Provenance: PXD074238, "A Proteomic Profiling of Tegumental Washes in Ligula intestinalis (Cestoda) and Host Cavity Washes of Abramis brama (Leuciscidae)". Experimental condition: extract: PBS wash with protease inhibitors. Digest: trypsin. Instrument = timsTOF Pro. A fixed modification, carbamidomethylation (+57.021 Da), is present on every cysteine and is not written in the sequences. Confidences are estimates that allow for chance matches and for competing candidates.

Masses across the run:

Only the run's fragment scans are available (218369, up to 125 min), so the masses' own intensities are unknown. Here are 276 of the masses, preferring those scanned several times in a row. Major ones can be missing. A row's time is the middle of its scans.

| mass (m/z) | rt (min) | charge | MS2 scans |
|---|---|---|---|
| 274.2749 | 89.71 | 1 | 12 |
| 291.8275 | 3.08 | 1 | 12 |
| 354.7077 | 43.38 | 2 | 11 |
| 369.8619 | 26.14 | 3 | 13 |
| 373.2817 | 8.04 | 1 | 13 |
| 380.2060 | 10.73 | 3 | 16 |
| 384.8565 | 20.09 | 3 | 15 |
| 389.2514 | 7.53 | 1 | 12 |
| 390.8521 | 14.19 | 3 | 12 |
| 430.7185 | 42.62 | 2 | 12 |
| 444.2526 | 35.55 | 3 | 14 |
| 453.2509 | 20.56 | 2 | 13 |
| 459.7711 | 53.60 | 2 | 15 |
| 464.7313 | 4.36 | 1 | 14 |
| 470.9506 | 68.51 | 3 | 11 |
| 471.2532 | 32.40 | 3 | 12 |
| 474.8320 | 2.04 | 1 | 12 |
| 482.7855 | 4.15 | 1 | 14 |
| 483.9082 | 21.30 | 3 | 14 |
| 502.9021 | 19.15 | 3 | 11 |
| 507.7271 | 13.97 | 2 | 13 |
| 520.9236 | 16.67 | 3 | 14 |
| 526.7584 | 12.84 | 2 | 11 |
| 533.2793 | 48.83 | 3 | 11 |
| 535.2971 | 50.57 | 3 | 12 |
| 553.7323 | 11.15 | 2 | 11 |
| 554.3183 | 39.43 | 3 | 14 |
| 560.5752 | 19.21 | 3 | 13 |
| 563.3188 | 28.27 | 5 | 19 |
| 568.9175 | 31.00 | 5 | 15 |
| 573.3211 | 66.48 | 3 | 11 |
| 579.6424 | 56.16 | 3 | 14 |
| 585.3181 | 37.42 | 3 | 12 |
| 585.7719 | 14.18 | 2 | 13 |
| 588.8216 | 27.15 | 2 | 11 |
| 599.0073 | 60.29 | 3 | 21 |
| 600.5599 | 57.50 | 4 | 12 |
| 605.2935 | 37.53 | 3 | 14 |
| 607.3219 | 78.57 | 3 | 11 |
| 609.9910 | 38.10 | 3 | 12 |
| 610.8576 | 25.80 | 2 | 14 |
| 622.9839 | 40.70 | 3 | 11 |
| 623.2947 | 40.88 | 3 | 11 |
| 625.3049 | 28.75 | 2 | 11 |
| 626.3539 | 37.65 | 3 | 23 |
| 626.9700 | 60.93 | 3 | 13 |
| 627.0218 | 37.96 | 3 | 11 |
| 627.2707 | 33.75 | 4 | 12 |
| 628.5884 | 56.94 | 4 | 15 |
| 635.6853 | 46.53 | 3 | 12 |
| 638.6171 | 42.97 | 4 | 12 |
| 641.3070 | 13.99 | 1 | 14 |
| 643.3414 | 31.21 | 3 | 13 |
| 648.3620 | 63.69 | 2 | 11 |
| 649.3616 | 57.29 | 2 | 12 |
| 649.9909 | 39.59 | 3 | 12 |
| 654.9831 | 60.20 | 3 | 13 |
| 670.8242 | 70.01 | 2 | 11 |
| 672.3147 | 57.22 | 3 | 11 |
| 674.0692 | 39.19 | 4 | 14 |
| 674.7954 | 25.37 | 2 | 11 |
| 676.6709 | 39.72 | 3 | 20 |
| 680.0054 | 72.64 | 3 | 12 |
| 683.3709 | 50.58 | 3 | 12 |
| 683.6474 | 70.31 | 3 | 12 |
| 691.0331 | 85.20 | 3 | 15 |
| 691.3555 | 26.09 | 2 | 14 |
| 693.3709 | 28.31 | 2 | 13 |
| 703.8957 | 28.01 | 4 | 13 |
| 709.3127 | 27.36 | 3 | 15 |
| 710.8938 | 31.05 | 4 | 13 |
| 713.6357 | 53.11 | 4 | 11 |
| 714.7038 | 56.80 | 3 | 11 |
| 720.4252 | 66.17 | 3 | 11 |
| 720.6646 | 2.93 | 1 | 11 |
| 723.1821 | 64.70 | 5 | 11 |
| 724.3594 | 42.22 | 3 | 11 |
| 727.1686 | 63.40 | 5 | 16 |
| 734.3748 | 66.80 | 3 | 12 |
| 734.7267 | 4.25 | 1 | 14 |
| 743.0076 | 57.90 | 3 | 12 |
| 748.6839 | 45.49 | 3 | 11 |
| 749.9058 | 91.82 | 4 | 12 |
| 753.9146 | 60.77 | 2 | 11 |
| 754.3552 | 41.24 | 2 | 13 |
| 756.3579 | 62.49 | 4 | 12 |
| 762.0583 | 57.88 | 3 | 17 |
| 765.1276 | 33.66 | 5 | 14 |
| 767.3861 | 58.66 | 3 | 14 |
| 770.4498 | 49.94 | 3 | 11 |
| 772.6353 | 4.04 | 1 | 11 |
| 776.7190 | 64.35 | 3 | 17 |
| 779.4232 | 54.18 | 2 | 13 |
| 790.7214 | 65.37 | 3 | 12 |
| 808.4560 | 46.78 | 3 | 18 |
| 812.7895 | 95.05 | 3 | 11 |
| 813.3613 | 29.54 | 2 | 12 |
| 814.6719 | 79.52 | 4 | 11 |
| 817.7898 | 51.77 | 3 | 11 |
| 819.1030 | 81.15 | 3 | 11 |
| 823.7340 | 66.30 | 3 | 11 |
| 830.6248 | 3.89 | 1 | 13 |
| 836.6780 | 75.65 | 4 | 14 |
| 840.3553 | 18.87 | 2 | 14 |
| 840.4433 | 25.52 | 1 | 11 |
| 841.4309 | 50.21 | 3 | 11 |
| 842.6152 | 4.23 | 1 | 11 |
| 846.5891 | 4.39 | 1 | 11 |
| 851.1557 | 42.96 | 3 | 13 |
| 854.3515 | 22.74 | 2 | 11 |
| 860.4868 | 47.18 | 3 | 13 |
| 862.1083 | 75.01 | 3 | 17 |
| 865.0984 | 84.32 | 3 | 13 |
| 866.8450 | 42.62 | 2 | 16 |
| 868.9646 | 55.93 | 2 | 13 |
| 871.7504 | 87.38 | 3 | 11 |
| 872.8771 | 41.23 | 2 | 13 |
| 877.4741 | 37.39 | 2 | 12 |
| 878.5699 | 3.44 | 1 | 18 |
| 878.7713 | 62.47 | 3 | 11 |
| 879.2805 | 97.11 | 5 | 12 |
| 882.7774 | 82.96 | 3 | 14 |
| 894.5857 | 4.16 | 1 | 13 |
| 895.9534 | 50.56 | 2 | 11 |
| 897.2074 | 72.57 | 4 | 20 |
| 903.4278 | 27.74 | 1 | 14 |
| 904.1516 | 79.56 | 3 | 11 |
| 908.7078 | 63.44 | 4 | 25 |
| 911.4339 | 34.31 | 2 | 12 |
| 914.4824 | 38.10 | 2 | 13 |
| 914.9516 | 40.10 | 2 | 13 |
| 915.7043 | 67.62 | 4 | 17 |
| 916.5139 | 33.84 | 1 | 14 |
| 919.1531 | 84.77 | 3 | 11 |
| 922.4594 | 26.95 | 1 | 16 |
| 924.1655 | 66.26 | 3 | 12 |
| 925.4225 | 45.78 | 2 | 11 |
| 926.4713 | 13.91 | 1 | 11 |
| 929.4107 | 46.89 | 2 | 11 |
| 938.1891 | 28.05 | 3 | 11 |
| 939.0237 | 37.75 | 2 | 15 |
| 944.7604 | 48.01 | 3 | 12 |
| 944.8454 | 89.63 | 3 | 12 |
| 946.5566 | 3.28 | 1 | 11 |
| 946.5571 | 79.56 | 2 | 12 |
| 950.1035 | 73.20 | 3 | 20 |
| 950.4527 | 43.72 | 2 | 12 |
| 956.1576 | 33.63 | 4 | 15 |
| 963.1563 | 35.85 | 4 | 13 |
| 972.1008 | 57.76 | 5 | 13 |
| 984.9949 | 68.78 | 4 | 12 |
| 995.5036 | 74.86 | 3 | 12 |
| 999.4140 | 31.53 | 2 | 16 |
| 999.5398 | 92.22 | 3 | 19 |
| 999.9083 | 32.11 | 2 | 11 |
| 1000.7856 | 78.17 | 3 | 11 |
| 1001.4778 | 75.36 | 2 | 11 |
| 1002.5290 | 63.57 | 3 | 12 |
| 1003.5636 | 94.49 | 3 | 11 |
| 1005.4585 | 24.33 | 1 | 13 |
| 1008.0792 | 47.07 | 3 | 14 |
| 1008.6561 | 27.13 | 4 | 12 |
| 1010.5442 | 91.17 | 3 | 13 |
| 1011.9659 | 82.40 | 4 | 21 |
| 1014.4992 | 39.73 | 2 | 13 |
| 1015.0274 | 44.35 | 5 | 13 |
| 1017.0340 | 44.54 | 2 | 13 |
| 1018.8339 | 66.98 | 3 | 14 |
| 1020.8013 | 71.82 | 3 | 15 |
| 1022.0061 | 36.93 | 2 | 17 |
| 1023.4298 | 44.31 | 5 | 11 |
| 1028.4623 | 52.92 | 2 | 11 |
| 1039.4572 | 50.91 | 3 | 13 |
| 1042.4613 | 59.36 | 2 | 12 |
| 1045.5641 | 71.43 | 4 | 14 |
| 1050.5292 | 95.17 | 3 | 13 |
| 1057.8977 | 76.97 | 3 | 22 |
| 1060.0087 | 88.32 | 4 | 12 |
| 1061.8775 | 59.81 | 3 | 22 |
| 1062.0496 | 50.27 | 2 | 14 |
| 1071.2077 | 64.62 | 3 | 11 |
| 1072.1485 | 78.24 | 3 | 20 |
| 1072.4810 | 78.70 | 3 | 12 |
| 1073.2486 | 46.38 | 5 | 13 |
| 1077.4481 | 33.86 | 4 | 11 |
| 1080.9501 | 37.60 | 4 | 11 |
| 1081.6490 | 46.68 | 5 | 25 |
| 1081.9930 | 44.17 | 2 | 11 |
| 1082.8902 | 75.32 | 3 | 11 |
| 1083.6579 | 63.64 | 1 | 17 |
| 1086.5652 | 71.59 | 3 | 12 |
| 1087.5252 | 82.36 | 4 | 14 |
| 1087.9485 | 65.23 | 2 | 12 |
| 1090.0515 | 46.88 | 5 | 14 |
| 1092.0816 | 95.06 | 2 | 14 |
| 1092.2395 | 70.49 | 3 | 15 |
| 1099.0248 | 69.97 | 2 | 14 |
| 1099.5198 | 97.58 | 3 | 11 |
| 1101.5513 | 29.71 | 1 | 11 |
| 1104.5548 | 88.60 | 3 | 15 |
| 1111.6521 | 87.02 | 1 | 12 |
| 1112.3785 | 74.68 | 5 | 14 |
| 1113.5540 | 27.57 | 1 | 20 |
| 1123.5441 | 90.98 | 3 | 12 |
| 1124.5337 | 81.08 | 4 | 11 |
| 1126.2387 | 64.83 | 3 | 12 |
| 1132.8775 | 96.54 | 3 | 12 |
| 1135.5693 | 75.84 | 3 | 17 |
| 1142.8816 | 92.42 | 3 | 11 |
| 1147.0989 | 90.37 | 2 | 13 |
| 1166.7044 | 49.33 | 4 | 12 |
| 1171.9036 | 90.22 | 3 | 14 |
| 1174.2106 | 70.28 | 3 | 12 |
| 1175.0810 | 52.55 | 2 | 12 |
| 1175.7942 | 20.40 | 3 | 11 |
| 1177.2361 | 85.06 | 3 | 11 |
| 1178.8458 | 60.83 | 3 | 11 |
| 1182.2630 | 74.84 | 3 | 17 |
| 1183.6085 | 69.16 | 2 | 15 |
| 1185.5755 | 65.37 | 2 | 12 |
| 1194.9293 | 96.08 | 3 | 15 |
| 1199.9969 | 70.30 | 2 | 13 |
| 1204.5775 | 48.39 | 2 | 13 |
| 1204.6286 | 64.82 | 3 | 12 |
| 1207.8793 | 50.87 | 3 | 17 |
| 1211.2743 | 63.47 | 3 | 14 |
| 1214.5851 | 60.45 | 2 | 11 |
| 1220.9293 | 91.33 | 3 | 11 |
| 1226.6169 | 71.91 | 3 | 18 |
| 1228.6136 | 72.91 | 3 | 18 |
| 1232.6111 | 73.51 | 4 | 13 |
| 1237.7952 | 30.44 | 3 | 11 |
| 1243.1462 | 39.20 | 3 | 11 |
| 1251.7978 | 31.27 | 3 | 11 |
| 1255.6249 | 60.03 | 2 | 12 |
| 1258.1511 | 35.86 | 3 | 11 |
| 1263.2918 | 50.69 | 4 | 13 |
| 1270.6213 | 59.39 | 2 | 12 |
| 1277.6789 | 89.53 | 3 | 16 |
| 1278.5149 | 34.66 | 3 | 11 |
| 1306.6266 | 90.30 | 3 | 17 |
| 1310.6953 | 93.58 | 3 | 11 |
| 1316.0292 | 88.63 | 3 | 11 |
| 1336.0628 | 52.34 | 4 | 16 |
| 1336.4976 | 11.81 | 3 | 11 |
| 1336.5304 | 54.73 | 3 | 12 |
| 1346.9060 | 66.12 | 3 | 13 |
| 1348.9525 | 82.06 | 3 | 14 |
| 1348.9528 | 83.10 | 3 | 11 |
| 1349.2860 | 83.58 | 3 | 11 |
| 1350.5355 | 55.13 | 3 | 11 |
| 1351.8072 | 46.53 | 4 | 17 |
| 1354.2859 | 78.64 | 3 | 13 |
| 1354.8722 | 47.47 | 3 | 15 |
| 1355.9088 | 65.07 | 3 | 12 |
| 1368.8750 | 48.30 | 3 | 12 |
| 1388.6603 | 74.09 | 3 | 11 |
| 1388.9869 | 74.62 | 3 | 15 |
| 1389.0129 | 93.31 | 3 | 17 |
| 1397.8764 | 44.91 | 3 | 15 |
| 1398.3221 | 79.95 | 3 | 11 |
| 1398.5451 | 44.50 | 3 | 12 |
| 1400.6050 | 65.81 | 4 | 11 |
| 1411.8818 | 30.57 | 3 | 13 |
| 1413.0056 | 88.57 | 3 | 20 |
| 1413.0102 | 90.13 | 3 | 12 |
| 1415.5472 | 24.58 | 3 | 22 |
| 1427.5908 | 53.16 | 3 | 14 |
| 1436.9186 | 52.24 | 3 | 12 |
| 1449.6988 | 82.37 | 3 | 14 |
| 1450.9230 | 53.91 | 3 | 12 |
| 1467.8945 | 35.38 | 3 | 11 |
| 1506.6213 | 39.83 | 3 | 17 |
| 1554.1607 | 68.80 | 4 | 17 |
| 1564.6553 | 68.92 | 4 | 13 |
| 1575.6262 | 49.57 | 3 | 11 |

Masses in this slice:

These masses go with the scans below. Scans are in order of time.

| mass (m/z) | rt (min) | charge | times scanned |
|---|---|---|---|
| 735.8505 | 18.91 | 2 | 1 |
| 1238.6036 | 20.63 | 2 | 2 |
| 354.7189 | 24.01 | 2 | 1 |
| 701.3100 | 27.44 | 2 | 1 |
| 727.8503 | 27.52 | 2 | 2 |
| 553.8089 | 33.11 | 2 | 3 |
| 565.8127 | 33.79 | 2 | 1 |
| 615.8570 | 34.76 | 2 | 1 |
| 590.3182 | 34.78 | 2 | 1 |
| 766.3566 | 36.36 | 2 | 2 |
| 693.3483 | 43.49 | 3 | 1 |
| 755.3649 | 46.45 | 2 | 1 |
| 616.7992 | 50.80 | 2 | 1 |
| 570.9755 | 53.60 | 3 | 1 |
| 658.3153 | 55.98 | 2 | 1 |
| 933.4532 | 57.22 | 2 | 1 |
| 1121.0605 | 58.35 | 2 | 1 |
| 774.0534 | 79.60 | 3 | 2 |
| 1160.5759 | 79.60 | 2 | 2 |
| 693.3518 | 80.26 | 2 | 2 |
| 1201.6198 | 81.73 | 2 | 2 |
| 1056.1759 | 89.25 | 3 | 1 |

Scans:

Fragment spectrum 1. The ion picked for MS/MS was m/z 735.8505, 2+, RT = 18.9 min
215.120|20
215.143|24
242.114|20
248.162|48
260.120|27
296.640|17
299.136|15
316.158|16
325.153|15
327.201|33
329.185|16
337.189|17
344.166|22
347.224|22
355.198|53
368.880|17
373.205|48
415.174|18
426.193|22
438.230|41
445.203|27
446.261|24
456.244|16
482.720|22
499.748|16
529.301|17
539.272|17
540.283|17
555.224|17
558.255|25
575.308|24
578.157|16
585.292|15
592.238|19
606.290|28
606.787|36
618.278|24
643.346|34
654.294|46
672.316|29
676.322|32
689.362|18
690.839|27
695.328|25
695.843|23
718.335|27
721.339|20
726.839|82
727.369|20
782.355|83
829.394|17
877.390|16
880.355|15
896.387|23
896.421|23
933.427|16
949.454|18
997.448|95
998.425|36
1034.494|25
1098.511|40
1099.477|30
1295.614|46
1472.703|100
Best hit: TGTLTTNQM[Oxidation]CVTK, probability 0.99
Ions assigned: 997.448 [y8], 782.355 [y6], 726.839 [p-18^2], 355.198 [b4-18], 248.162 [y2], 373.205 [b4], 1295.614 [y11-17], 654.294 [y5], 1098.511 [y9], 606.787 [y10^2 M+1], 676.322 [y12-18^2], 672.316 [b7-17], 606.290 [y10^2], 260.120 [b3], 445.203 [int. TTNQ], 1034.494 [y9-64], 575.308 [b6], 896.387 [y7], 347.224 [y3], 242.114 [b3-18], 456.244 [b5-18]

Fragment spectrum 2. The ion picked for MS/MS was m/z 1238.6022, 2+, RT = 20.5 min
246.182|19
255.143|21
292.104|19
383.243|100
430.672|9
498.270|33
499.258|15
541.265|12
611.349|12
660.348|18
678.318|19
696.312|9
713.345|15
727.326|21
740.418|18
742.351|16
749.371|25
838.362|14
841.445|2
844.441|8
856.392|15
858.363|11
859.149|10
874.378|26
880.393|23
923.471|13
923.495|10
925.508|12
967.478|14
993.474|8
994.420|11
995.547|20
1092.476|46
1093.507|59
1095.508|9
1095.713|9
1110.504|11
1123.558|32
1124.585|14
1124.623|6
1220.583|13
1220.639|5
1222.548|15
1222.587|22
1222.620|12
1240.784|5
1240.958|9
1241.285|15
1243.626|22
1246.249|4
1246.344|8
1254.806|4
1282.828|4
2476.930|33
Best hit: no confident match

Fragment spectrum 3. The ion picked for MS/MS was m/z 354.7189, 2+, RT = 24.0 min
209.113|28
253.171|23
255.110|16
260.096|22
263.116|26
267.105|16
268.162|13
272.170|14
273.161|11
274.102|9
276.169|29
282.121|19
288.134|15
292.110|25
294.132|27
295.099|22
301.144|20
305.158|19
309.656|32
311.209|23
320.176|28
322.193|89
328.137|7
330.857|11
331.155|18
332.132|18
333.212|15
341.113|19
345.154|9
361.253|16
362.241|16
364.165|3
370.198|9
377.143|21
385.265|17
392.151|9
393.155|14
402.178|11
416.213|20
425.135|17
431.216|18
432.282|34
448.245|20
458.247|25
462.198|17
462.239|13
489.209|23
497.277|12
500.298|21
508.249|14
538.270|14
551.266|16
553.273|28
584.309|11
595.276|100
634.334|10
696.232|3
Best hit: not identified

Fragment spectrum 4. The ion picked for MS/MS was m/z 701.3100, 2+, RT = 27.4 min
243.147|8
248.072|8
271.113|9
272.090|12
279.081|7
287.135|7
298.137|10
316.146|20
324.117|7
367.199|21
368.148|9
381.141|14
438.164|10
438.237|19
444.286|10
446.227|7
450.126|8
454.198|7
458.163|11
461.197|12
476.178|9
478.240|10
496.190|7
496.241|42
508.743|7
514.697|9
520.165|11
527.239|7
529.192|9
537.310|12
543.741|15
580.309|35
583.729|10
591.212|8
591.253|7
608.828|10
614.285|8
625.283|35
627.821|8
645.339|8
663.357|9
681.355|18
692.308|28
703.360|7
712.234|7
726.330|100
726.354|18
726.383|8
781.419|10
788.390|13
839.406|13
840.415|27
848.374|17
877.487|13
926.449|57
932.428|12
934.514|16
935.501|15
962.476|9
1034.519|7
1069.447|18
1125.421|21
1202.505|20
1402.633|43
Best hit: LSDCSITEEGYK, probability 0.99
Ions assigned: 726.330 [y6], 926.449 [y8], 496.241 [y4], 625.283 [y5], 692.308 [p-18^2], 367.199 [y3], 316.146 [b3], 1069.447 [y9-17], 543.741 [y9^2], 839.406 [y7], 458.163 [b4-18], 298.137 [b3-18], 476.178 [b4], 450.126 [int. SDCS]

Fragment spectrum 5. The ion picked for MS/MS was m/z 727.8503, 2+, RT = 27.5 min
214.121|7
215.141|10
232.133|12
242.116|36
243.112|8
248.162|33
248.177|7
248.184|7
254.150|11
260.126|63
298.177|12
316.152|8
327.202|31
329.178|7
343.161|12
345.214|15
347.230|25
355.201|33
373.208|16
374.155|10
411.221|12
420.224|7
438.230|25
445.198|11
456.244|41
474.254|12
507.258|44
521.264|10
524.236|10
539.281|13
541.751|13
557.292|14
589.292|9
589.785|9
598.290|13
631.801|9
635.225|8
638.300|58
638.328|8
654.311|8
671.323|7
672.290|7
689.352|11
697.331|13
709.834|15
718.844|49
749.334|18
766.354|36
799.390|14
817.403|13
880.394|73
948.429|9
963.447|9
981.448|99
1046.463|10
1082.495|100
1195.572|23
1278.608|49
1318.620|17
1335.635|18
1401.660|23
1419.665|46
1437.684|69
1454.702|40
Compared with scan 1, this peptide measures about 16.00 Da lighter. Recurring here: scan 1's b3, b4, y2 and y3. Moved by the same mass: scan 1's y5 to 638.300, y6 to 766.354, y7 to 880.394, y8 to 981.448, y9 to 1082.495.
Best hit: TGTLTTNQMCVTK, probability 0.99
Ions assigned: 1082.495 [y9], 981.448 [y8], 880.394 [y7], 260.126 [b3], 638.300 [y5], 1278.608 [y11-18], 718.844 [p-18^2], 507.258 [y4], 456.244 [b5-18], 1454.702 [p], 242.116 [b3-18], 766.354 [y6], 355.201 [b4-18], 248.162 [y2], 347.230 [y3], 1195.572 [y10], 1335.635 [y12-18], 749.334 [y6-17], 373.208 [b4], 345.214 [a4], 799.390 [b8-18], 557.292 [b6-18], 541.751 [y9^2], 598.290 [y10^2], 817.403 [b8], 232.133 [a3], 474.254 [b5], 689.352 [b7], 963.447 [y8-18], 589.292 [y10-18^2], 948.429 [b9], 589.785 [y10-17^2], 671.323 [b7-18]

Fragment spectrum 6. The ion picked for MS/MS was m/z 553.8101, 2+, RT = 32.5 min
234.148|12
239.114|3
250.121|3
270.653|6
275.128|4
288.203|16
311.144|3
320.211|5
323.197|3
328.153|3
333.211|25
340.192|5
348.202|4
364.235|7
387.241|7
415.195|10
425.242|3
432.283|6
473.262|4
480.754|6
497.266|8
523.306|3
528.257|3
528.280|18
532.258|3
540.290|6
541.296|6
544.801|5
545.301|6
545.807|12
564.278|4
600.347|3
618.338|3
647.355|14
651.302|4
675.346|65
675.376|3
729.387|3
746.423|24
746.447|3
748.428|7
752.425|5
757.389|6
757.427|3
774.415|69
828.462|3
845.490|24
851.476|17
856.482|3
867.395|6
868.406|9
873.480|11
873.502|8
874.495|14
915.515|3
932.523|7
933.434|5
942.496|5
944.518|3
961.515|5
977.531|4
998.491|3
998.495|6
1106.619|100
Best hit: REELFVVSK, probability 0.99
Ions assigned: 1106.619 [p], 774.415 [b6], 675.346 [b5], 333.211 [y3], 845.490 [a7], 746.423 [a6], 528.280 [b4], 647.355 [a5], 234.148 [y2], 873.480 [b7], 415.195 [b3], 932.523 [y8-18], 757.389 [b6-17], 545.301 [p-17^2], 480.754 [b8^2], 432.283 [y4], 942.496 [b8-18], 544.801 [p-18^2]

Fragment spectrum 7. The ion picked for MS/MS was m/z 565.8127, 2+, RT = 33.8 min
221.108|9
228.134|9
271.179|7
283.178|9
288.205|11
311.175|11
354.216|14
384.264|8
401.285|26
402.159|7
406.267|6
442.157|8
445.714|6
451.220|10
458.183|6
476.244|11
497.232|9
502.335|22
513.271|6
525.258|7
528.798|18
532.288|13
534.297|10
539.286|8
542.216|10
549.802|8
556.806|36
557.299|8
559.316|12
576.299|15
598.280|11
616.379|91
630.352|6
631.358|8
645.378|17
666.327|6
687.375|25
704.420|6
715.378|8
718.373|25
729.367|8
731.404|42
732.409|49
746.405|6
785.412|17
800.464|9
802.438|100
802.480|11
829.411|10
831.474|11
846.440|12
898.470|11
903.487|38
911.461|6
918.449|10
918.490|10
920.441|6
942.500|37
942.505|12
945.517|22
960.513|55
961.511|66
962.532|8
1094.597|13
Best hit: GLGTADNTLIR, probability 0.99
Ions assigned: 802.438 [y7], 616.379 [y5], 961.511 [y9 M+1], 960.513 [y9], 731.404 [y6], 903.487 [y8], 942.500 [y9-18], 556.806 [p-18^2], 401.285 [y3], 502.335 [y4], 785.412 [y7-17], 311.175 [b4-18], 288.205 [y2], 228.134 [b3], 497.232 [b6-18], 384.264 [y3-17], 557.299 [p-17^2], 271.179 [y2-17], 402.159 [int. TADN]

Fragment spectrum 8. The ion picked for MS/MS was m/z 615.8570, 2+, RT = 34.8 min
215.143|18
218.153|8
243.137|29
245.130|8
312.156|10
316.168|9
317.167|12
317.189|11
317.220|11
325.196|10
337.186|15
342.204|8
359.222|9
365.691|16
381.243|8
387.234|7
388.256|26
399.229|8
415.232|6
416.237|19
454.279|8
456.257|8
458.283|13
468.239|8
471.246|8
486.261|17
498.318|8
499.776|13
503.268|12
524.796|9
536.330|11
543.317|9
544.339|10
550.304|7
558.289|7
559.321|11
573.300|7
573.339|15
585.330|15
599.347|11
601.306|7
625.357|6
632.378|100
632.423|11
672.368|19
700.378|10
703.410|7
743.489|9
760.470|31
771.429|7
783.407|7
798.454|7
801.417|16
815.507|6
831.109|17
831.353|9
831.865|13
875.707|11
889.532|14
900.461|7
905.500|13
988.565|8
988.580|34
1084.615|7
Best hit: no confident match

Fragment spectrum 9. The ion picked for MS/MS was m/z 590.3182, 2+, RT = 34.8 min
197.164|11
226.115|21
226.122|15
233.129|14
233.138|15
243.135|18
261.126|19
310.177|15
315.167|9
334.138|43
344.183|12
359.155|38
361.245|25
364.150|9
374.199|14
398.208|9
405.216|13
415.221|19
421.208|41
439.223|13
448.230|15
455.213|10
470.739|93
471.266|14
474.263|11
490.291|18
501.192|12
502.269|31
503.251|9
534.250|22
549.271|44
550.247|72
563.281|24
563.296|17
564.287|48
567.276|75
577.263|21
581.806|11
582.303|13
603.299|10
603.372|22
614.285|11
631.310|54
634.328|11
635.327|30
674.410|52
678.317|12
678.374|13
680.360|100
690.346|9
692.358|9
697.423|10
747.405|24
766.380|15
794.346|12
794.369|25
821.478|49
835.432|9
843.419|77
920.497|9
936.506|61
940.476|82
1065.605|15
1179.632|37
Best hit: DKDFAIETIK, probability 0.99
Ions assigned: 936.506 [y8], 674.410 [y6], 821.478 [y7], 549.271 [a5], 359.155 [b3], 1179.632 [p], 361.245 [y3], 603.372 [y5], 577.263 [b5], 490.291 [y4], 226.122 [b2-18], 582.303 [p-17^2 M+1], 581.806 [p-17^2], 690.346 [b6]

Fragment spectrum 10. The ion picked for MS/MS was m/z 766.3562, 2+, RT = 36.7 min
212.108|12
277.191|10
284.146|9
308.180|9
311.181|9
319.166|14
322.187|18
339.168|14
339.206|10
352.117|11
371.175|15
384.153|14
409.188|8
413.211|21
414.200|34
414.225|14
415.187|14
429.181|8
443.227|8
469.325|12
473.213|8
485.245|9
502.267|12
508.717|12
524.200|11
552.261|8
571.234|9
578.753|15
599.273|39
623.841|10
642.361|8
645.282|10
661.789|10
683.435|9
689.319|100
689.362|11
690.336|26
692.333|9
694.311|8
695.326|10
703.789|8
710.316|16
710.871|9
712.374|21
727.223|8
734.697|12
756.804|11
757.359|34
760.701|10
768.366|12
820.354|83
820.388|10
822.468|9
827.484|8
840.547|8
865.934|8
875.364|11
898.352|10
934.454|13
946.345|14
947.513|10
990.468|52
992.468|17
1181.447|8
Best hit: [Formyl]-VTQGQGLMPDNTSR, probability 0.35
Ions assigned: 689.319 [y6], 820.354 [y7], 990.468 [y9], 599.273 [b6], 414.200 [b4], 757.359 [p-18^2], 712.374 [b7], 339.168 [b3-18], 695.326 [b7-17], 694.311 [y13-17^2]

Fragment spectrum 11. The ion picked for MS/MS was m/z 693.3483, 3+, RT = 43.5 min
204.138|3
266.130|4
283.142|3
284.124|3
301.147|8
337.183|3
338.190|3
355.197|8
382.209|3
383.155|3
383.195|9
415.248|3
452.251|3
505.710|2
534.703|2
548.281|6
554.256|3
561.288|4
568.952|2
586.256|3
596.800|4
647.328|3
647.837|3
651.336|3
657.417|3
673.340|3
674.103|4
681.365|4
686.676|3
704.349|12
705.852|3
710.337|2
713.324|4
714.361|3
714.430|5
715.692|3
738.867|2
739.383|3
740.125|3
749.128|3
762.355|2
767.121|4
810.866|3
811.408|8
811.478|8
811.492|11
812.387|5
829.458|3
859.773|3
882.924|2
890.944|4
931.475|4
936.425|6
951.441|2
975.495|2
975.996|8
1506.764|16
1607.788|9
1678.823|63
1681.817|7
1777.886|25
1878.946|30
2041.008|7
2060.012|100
Best hit: QATVGDVNTARPGMLDFTGK, probability 0.99
Ions assigned: 1678.823 [y16], 1878.946 [y18], 1777.886 [y17], 1506.764 [y14], 704.349 [y13^2], 383.195 [b4-17], 811.408 [y7], 301.147 [b3], 548.281 [b11-18^2], 561.288 [y10^2], 596.800 [y11^2], 931.475 [y18-17^2], 284.124 [b3-17], 283.142 [b3-18], 647.328 [y12^2], 204.138 [y2], 452.251 [y4], 382.209 [b4-18], 554.256 [b6-18], 975.495 [y19^2]

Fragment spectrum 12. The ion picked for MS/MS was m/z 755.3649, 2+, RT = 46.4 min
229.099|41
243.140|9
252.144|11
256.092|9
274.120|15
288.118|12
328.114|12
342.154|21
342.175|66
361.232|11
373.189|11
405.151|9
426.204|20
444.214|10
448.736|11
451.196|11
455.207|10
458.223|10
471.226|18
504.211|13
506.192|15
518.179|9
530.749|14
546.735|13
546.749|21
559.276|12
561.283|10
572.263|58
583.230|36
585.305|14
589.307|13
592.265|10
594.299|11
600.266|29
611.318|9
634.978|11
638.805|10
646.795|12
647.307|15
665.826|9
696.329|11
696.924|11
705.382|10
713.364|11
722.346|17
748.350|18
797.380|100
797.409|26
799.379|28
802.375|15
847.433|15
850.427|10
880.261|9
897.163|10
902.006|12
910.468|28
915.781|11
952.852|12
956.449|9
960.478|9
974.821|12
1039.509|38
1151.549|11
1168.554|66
Best hit: NNIEEIPQDYFK, probability 0.90
Ions assigned: 797.380 [y6], 1168.554 [y9], 342.175 [b3], 572.263 [y4], 1039.509 [y8], 583.230 [b5-17], 600.266 [b5], 910.468 [y7], 471.226 [b4], 504.211 [int. PQDY], 696.329 [b6-17]

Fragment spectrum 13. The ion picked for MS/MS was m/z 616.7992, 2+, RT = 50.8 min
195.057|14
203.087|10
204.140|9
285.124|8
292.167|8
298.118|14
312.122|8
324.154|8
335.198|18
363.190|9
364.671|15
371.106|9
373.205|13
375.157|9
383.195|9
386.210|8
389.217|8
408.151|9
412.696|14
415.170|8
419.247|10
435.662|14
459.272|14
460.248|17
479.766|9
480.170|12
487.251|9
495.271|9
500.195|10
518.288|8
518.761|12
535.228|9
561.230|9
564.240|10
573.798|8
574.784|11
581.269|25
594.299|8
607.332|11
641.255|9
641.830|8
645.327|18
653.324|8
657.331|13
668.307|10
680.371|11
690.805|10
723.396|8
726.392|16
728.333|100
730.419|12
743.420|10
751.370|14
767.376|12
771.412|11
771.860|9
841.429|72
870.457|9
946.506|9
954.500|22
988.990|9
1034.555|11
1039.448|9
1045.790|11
Best hit: YDLLFQYDR, probability 0.95
Ions assigned: 728.333 [y5], 841.429 [y6], 581.269 [y4], 954.500 [y7], 364.671 [y5^2], 412.696 [y6-17^2], 564.240 [y4-17], 487.251 [b4-18], 389.217 [int. LFQ]

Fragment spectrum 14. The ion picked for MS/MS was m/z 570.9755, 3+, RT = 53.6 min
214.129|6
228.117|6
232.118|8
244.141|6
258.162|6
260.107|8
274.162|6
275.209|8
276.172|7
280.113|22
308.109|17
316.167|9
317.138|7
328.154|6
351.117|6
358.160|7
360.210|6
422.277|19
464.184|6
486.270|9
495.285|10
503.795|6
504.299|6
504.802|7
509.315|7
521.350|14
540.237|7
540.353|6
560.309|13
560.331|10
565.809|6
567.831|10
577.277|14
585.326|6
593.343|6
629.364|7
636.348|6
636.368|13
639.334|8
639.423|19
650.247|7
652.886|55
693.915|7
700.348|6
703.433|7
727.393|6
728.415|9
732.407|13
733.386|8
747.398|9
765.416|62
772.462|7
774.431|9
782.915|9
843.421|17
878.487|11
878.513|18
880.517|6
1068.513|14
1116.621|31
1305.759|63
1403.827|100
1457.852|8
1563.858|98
Best hit: FCVGLQKIEDVFKK, probability 0.99
Ions assigned: 1403.827 [y12], 1563.858 [y13], 765.416 [y6], 652.886 [y11^2], 280.113 [a2], 422.277 [y3], 308.109 [b2], 521.350 [y4], 577.277 [b5], 636.368 [y5], 878.487 [y7], 567.831 [y9^2], 495.285 [y8-17^2], 782.915 [b13^2], 747.398 [y6-18], 260.107 [int. CV], 275.209 [y2], 504.802 [y8^2 M+2], 693.915 [y12-17^2], 358.160 [int. IED], 276.172 [int. FK], 504.299 [y8^2 M+1], 503.795 [y8^2]

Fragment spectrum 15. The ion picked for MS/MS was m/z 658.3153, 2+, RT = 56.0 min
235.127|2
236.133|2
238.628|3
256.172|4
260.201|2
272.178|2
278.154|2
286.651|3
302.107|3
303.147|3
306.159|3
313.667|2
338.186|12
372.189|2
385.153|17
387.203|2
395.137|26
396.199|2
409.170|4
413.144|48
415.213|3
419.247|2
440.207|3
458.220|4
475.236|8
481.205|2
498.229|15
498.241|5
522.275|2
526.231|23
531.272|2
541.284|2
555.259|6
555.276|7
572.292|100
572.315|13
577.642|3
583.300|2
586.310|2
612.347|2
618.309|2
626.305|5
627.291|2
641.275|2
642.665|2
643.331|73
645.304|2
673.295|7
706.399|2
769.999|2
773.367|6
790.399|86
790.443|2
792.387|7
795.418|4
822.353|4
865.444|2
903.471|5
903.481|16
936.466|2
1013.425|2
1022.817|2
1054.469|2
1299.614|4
Best hit: [Gln->pyro-Glu]-QDWLFAPHYR, probability 0.99
Ions assigned: 572.292 [y4], 790.399 [y6], 643.331 [y5], 413.144 [b3], 395.137 [b3-18], 526.231 [b4], 385.153 [a3], 903.481 [y7], 338.186 [y2], 475.236 [y3], 673.295 [b5], 773.367 [y6-17], 555.259 [y4-17], 626.305 [y5-17], 458.220 [y3-17], 645.304 [a5], 481.205 [b8-17^2]

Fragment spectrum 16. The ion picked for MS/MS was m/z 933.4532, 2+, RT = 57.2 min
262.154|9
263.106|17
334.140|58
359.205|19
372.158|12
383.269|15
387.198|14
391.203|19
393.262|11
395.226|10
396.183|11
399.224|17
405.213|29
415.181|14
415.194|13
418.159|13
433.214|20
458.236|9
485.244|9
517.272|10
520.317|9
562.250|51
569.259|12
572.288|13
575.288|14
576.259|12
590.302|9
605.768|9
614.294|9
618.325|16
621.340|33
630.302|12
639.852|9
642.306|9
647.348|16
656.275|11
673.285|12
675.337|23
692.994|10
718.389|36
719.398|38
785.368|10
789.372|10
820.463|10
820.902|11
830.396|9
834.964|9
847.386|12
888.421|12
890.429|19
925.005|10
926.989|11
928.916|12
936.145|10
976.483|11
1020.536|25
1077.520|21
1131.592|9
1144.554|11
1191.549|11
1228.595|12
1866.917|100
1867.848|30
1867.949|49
Best hit: FDAVELNTEEPPMVFK, probability 0.99
Ions assigned: 334.140 [b3], 562.250 [b5], 718.389 [y6], 621.340 [y5], 405.213 [a4], 675.337 [b6], 1077.520 [y9], 433.214 [b4], 890.429 [b8], 263.106 [b2], 415.181 [int. DAVE], 572.288 [int. PPMVF], 415.194 [b4-18], 976.483 [y8], 1191.549 [y10], 789.372 [b7], 830.396 [y7-17]

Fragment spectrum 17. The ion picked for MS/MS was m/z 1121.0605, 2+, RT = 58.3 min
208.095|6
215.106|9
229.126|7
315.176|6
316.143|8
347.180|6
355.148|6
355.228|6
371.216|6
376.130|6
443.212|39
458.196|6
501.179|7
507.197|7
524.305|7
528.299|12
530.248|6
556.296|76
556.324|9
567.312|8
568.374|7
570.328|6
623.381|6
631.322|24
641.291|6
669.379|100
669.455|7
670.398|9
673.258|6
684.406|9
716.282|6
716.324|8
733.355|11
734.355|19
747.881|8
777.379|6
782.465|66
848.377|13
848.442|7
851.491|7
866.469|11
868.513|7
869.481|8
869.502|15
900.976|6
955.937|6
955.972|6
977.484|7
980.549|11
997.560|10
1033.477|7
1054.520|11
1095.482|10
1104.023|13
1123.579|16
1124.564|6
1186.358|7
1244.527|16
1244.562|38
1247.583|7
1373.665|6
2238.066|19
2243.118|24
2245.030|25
Best hit: DVVEILLSQPNCELNQQNK, probability 0.99
Ions assigned: 669.379 [b6], 556.296 [b5], 782.465 [b7], 443.212 [b4], 1244.562 [y10], 631.322 [y5], 869.502 [b8], 528.299 [a5], 980.549 [b9-17], 997.560 [b9], 215.106 [b2], 501.179 [int. PNCE], 851.491 [b8-18], 1033.477 [y8], 955.972 [y16-17^2]

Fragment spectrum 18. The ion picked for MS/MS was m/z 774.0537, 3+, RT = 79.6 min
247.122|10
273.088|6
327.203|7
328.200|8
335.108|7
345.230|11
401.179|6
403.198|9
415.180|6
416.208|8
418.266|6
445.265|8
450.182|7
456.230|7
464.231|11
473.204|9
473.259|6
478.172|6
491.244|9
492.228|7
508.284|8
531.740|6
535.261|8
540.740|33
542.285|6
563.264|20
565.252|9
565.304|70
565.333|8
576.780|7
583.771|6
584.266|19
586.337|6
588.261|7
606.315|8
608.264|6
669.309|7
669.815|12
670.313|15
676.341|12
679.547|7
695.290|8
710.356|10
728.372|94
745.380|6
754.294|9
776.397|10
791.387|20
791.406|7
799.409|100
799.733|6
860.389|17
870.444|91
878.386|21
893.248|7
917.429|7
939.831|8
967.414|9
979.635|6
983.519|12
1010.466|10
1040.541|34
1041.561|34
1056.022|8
Best hit: LAACFLDSMASLGLAAYGYGIR, probability 0.99
Ions assigned: 799.409 [y7], 728.372 [y6], 870.444 [y8], 565.304 [y5], 1040.541 [y10], 791.387 [b7], 563.264 [b5], 860.389 [b8-18], 983.519 [y9], 676.341 [b6], 345.230 [y3], 403.198 [int. MASL], 508.284 [y4], 328.200 [y3-17], 450.182 [int. AACF], 492.228 [int. ACFL]

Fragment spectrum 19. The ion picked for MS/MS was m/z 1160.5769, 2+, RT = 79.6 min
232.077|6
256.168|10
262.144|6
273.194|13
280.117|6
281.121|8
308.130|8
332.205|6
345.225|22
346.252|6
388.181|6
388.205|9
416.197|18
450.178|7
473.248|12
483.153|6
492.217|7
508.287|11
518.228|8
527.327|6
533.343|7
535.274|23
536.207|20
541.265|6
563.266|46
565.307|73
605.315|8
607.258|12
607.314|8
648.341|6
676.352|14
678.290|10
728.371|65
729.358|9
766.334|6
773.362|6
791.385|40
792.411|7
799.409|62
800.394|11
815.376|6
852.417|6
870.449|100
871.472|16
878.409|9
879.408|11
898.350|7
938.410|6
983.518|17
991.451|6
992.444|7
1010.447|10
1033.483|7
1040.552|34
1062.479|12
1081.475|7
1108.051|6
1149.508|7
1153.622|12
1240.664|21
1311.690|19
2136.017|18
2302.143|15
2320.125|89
The same neutral mass as scan 18, in a different charge state and at about the same time. Recurring here: scan 18's y3, y4, y5, y6, y7, y8, y9 and y10.
Best hit: LAACFLDSMASLGLAAYGYGIR, probability 0.99
Ions assigned: 870.449 [y8], 565.307 [y5], 728.371 [y6], 799.409 [y7], 563.266 [b5], 791.385 [b7], 1040.552 [y10], 345.225 [y3], 1240.664 [y12], 1311.690 [y13], 416.197 [b4], 2136.017 [y20], 983.518 [y9], 676.352 [b6], 1153.622 [y11], 1062.479 [b10-18], 508.287 [y4], 256.168 [b3], 878.409 [b8], 450.178 [int. AACF], 1149.508 [b11-18], 991.451 [b9-18], 232.077 [int. AC], 773.362 [b7-18]

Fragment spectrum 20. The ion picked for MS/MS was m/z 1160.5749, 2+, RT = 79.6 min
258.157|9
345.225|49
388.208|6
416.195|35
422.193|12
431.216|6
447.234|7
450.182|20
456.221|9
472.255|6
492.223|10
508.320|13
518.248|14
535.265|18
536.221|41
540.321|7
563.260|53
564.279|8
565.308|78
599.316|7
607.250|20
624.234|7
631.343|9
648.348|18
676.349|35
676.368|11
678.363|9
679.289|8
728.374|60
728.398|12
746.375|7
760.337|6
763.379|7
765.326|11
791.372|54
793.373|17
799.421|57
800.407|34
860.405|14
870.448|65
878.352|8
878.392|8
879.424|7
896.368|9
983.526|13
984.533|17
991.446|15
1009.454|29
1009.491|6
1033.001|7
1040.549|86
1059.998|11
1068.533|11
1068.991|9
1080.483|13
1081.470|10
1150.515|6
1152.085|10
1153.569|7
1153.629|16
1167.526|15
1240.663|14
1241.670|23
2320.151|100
The same precursor as scan 19 and at about the same time. Recurring here: that scan's y5, y6, y7, y8, y9, y10, y11 and y12.
Best hit: LAACFLDSMASLGLAAYGYGIR, probability 0.99
Ions assigned: 2320.151 [p], 1040.549 [y10], 565.308 [y5], 870.448 [y8], 728.374 [y6], 799.421 [y7], 791.372 [b7], 563.260 [b5], 345.225 [y3], 416.195 [b4], 676.349 [b6], 1009.454 [b9], 450.182 [int. AACF], 535.265 [a5], 1153.629 [y11], 991.446 [b9-18], 1167.526 [b11], 1240.663 [y12], 860.405 [b8-18], 1080.483 [b10], 983.526 [y9], 1059.998 [y20-17^2], 1068.533 [y20^2], 492.223 [int. ACFL], 878.392 [b8], 1033.001 [y19^2], 763.379 [a7]

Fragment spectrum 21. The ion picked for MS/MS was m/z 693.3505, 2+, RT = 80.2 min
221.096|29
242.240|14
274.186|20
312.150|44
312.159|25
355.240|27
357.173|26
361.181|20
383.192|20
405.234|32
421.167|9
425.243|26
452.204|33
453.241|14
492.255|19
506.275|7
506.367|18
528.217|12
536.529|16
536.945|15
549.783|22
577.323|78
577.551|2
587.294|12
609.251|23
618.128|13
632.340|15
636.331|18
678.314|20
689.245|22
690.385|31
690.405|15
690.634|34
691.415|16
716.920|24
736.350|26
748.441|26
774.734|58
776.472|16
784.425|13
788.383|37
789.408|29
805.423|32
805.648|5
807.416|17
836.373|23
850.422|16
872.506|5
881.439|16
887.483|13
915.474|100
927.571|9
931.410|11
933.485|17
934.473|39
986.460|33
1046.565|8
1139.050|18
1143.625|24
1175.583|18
Best hit: [Gln->pyro-Glu]-QDIIQDLATMVR, probability 0.99
Ions assigned: 915.474 [y8-18], 577.323 [y5], 788.383 [y7-17], 805.423 [y7], 405.234 [y3], 425.243 [a4], 312.159 [a3], 274.186 [y2], 678.314 [b6-18], 933.485 [y8], 690.405 [y6], 453.241 [b4], 1046.565 [y9], 506.275 [y4]

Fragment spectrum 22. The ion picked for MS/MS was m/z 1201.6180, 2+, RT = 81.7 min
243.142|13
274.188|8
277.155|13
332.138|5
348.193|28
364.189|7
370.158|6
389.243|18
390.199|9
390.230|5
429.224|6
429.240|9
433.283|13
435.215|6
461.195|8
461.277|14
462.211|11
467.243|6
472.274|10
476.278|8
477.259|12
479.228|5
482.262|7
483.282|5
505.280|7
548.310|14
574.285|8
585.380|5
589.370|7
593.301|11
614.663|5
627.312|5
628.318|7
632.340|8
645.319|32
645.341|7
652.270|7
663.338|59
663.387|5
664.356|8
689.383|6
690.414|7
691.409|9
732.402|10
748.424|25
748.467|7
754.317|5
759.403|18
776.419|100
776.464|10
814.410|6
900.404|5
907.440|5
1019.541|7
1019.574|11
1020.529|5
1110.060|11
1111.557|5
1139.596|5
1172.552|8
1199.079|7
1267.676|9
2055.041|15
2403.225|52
Best hit: ALYLSDLPDFTFSEITLSEIK, probability 0.99
Ions assigned: 776.419 [b7], 663.338 [b6], 645.319 [b6-18], 348.193 [b3], 748.424 [a7], 389.243 [y3], 2055.041 [y18], 461.277 [b4], 548.310 [b5], 433.283 [a4], 277.155 [int. LY], 1019.574 [y9], 1267.676 [y11], 476.278 [y4], 690.414 [y6], 364.189 [int. YLS]

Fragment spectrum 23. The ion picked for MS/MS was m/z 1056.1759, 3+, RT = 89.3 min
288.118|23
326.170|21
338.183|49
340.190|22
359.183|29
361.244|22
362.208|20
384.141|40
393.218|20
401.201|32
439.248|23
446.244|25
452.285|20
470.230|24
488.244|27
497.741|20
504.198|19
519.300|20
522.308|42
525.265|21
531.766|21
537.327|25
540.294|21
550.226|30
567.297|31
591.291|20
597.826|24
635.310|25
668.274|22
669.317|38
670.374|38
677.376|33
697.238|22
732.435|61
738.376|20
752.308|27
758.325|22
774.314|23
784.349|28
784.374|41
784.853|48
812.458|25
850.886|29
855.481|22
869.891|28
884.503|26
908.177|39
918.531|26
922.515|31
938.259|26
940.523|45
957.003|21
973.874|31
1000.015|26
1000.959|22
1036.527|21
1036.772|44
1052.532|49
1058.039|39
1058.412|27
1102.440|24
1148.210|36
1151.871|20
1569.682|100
Best hit: YVVCFDPLDGSSNIDCLASIGTIFAIYR, probability 0.60
Ions assigned: 338.183 [y2], 940.523 [y8], 522.308 [y4], 669.317 [b5], 922.515 [y8-18], 784.349 [b6], 597.826 [y11-17^2], 362.208 [b3]

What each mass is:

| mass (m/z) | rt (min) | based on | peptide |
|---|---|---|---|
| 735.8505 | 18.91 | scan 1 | TGTLTTNQM[Oxidation]CVTK |
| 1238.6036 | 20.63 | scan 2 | unknown |
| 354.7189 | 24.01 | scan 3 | unknown |
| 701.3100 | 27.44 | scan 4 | LSDCSITEEGYK |
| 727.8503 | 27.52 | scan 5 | TGTLTTNQMCVTK |
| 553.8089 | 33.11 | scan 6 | REELFVVSK |
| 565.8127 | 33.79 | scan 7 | GLGTADNTLIR |
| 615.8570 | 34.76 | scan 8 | unknown |
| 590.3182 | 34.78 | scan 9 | DKDFAIETIK |
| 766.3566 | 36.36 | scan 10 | [Formyl]-VTQGQGLMPDNTSR (only a guess) |
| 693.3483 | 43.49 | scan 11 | QATVGDVNTARPGMLDFTGK |
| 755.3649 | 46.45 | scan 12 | NNIEEIPQDYFK |
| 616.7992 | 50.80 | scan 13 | YDLLFQYDR |
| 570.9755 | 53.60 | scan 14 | FCVGLQKIEDVFKK |
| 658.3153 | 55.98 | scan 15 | [Gln->pyro-Glu]-QDWLFAPHYR |
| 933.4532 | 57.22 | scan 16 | FDAVELNTEEPPMVFK |
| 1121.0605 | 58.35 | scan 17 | DVVEILLSQPNCELNQQNK |
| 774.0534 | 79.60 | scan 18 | LAACFLDSMASLGLAAYGYGIR |
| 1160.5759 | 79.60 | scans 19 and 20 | LAACFLDSMASLGLAAYGYGIR |
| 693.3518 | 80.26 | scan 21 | [Gln->pyro-Glu]-QDIIQDLATMVR |
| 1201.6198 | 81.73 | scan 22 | ALYLSDLPDFTFSEITLSEIK |
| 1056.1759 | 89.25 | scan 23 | YVVCFDPLDGSSNIDCLASIGTIFAIYR (uncertain) |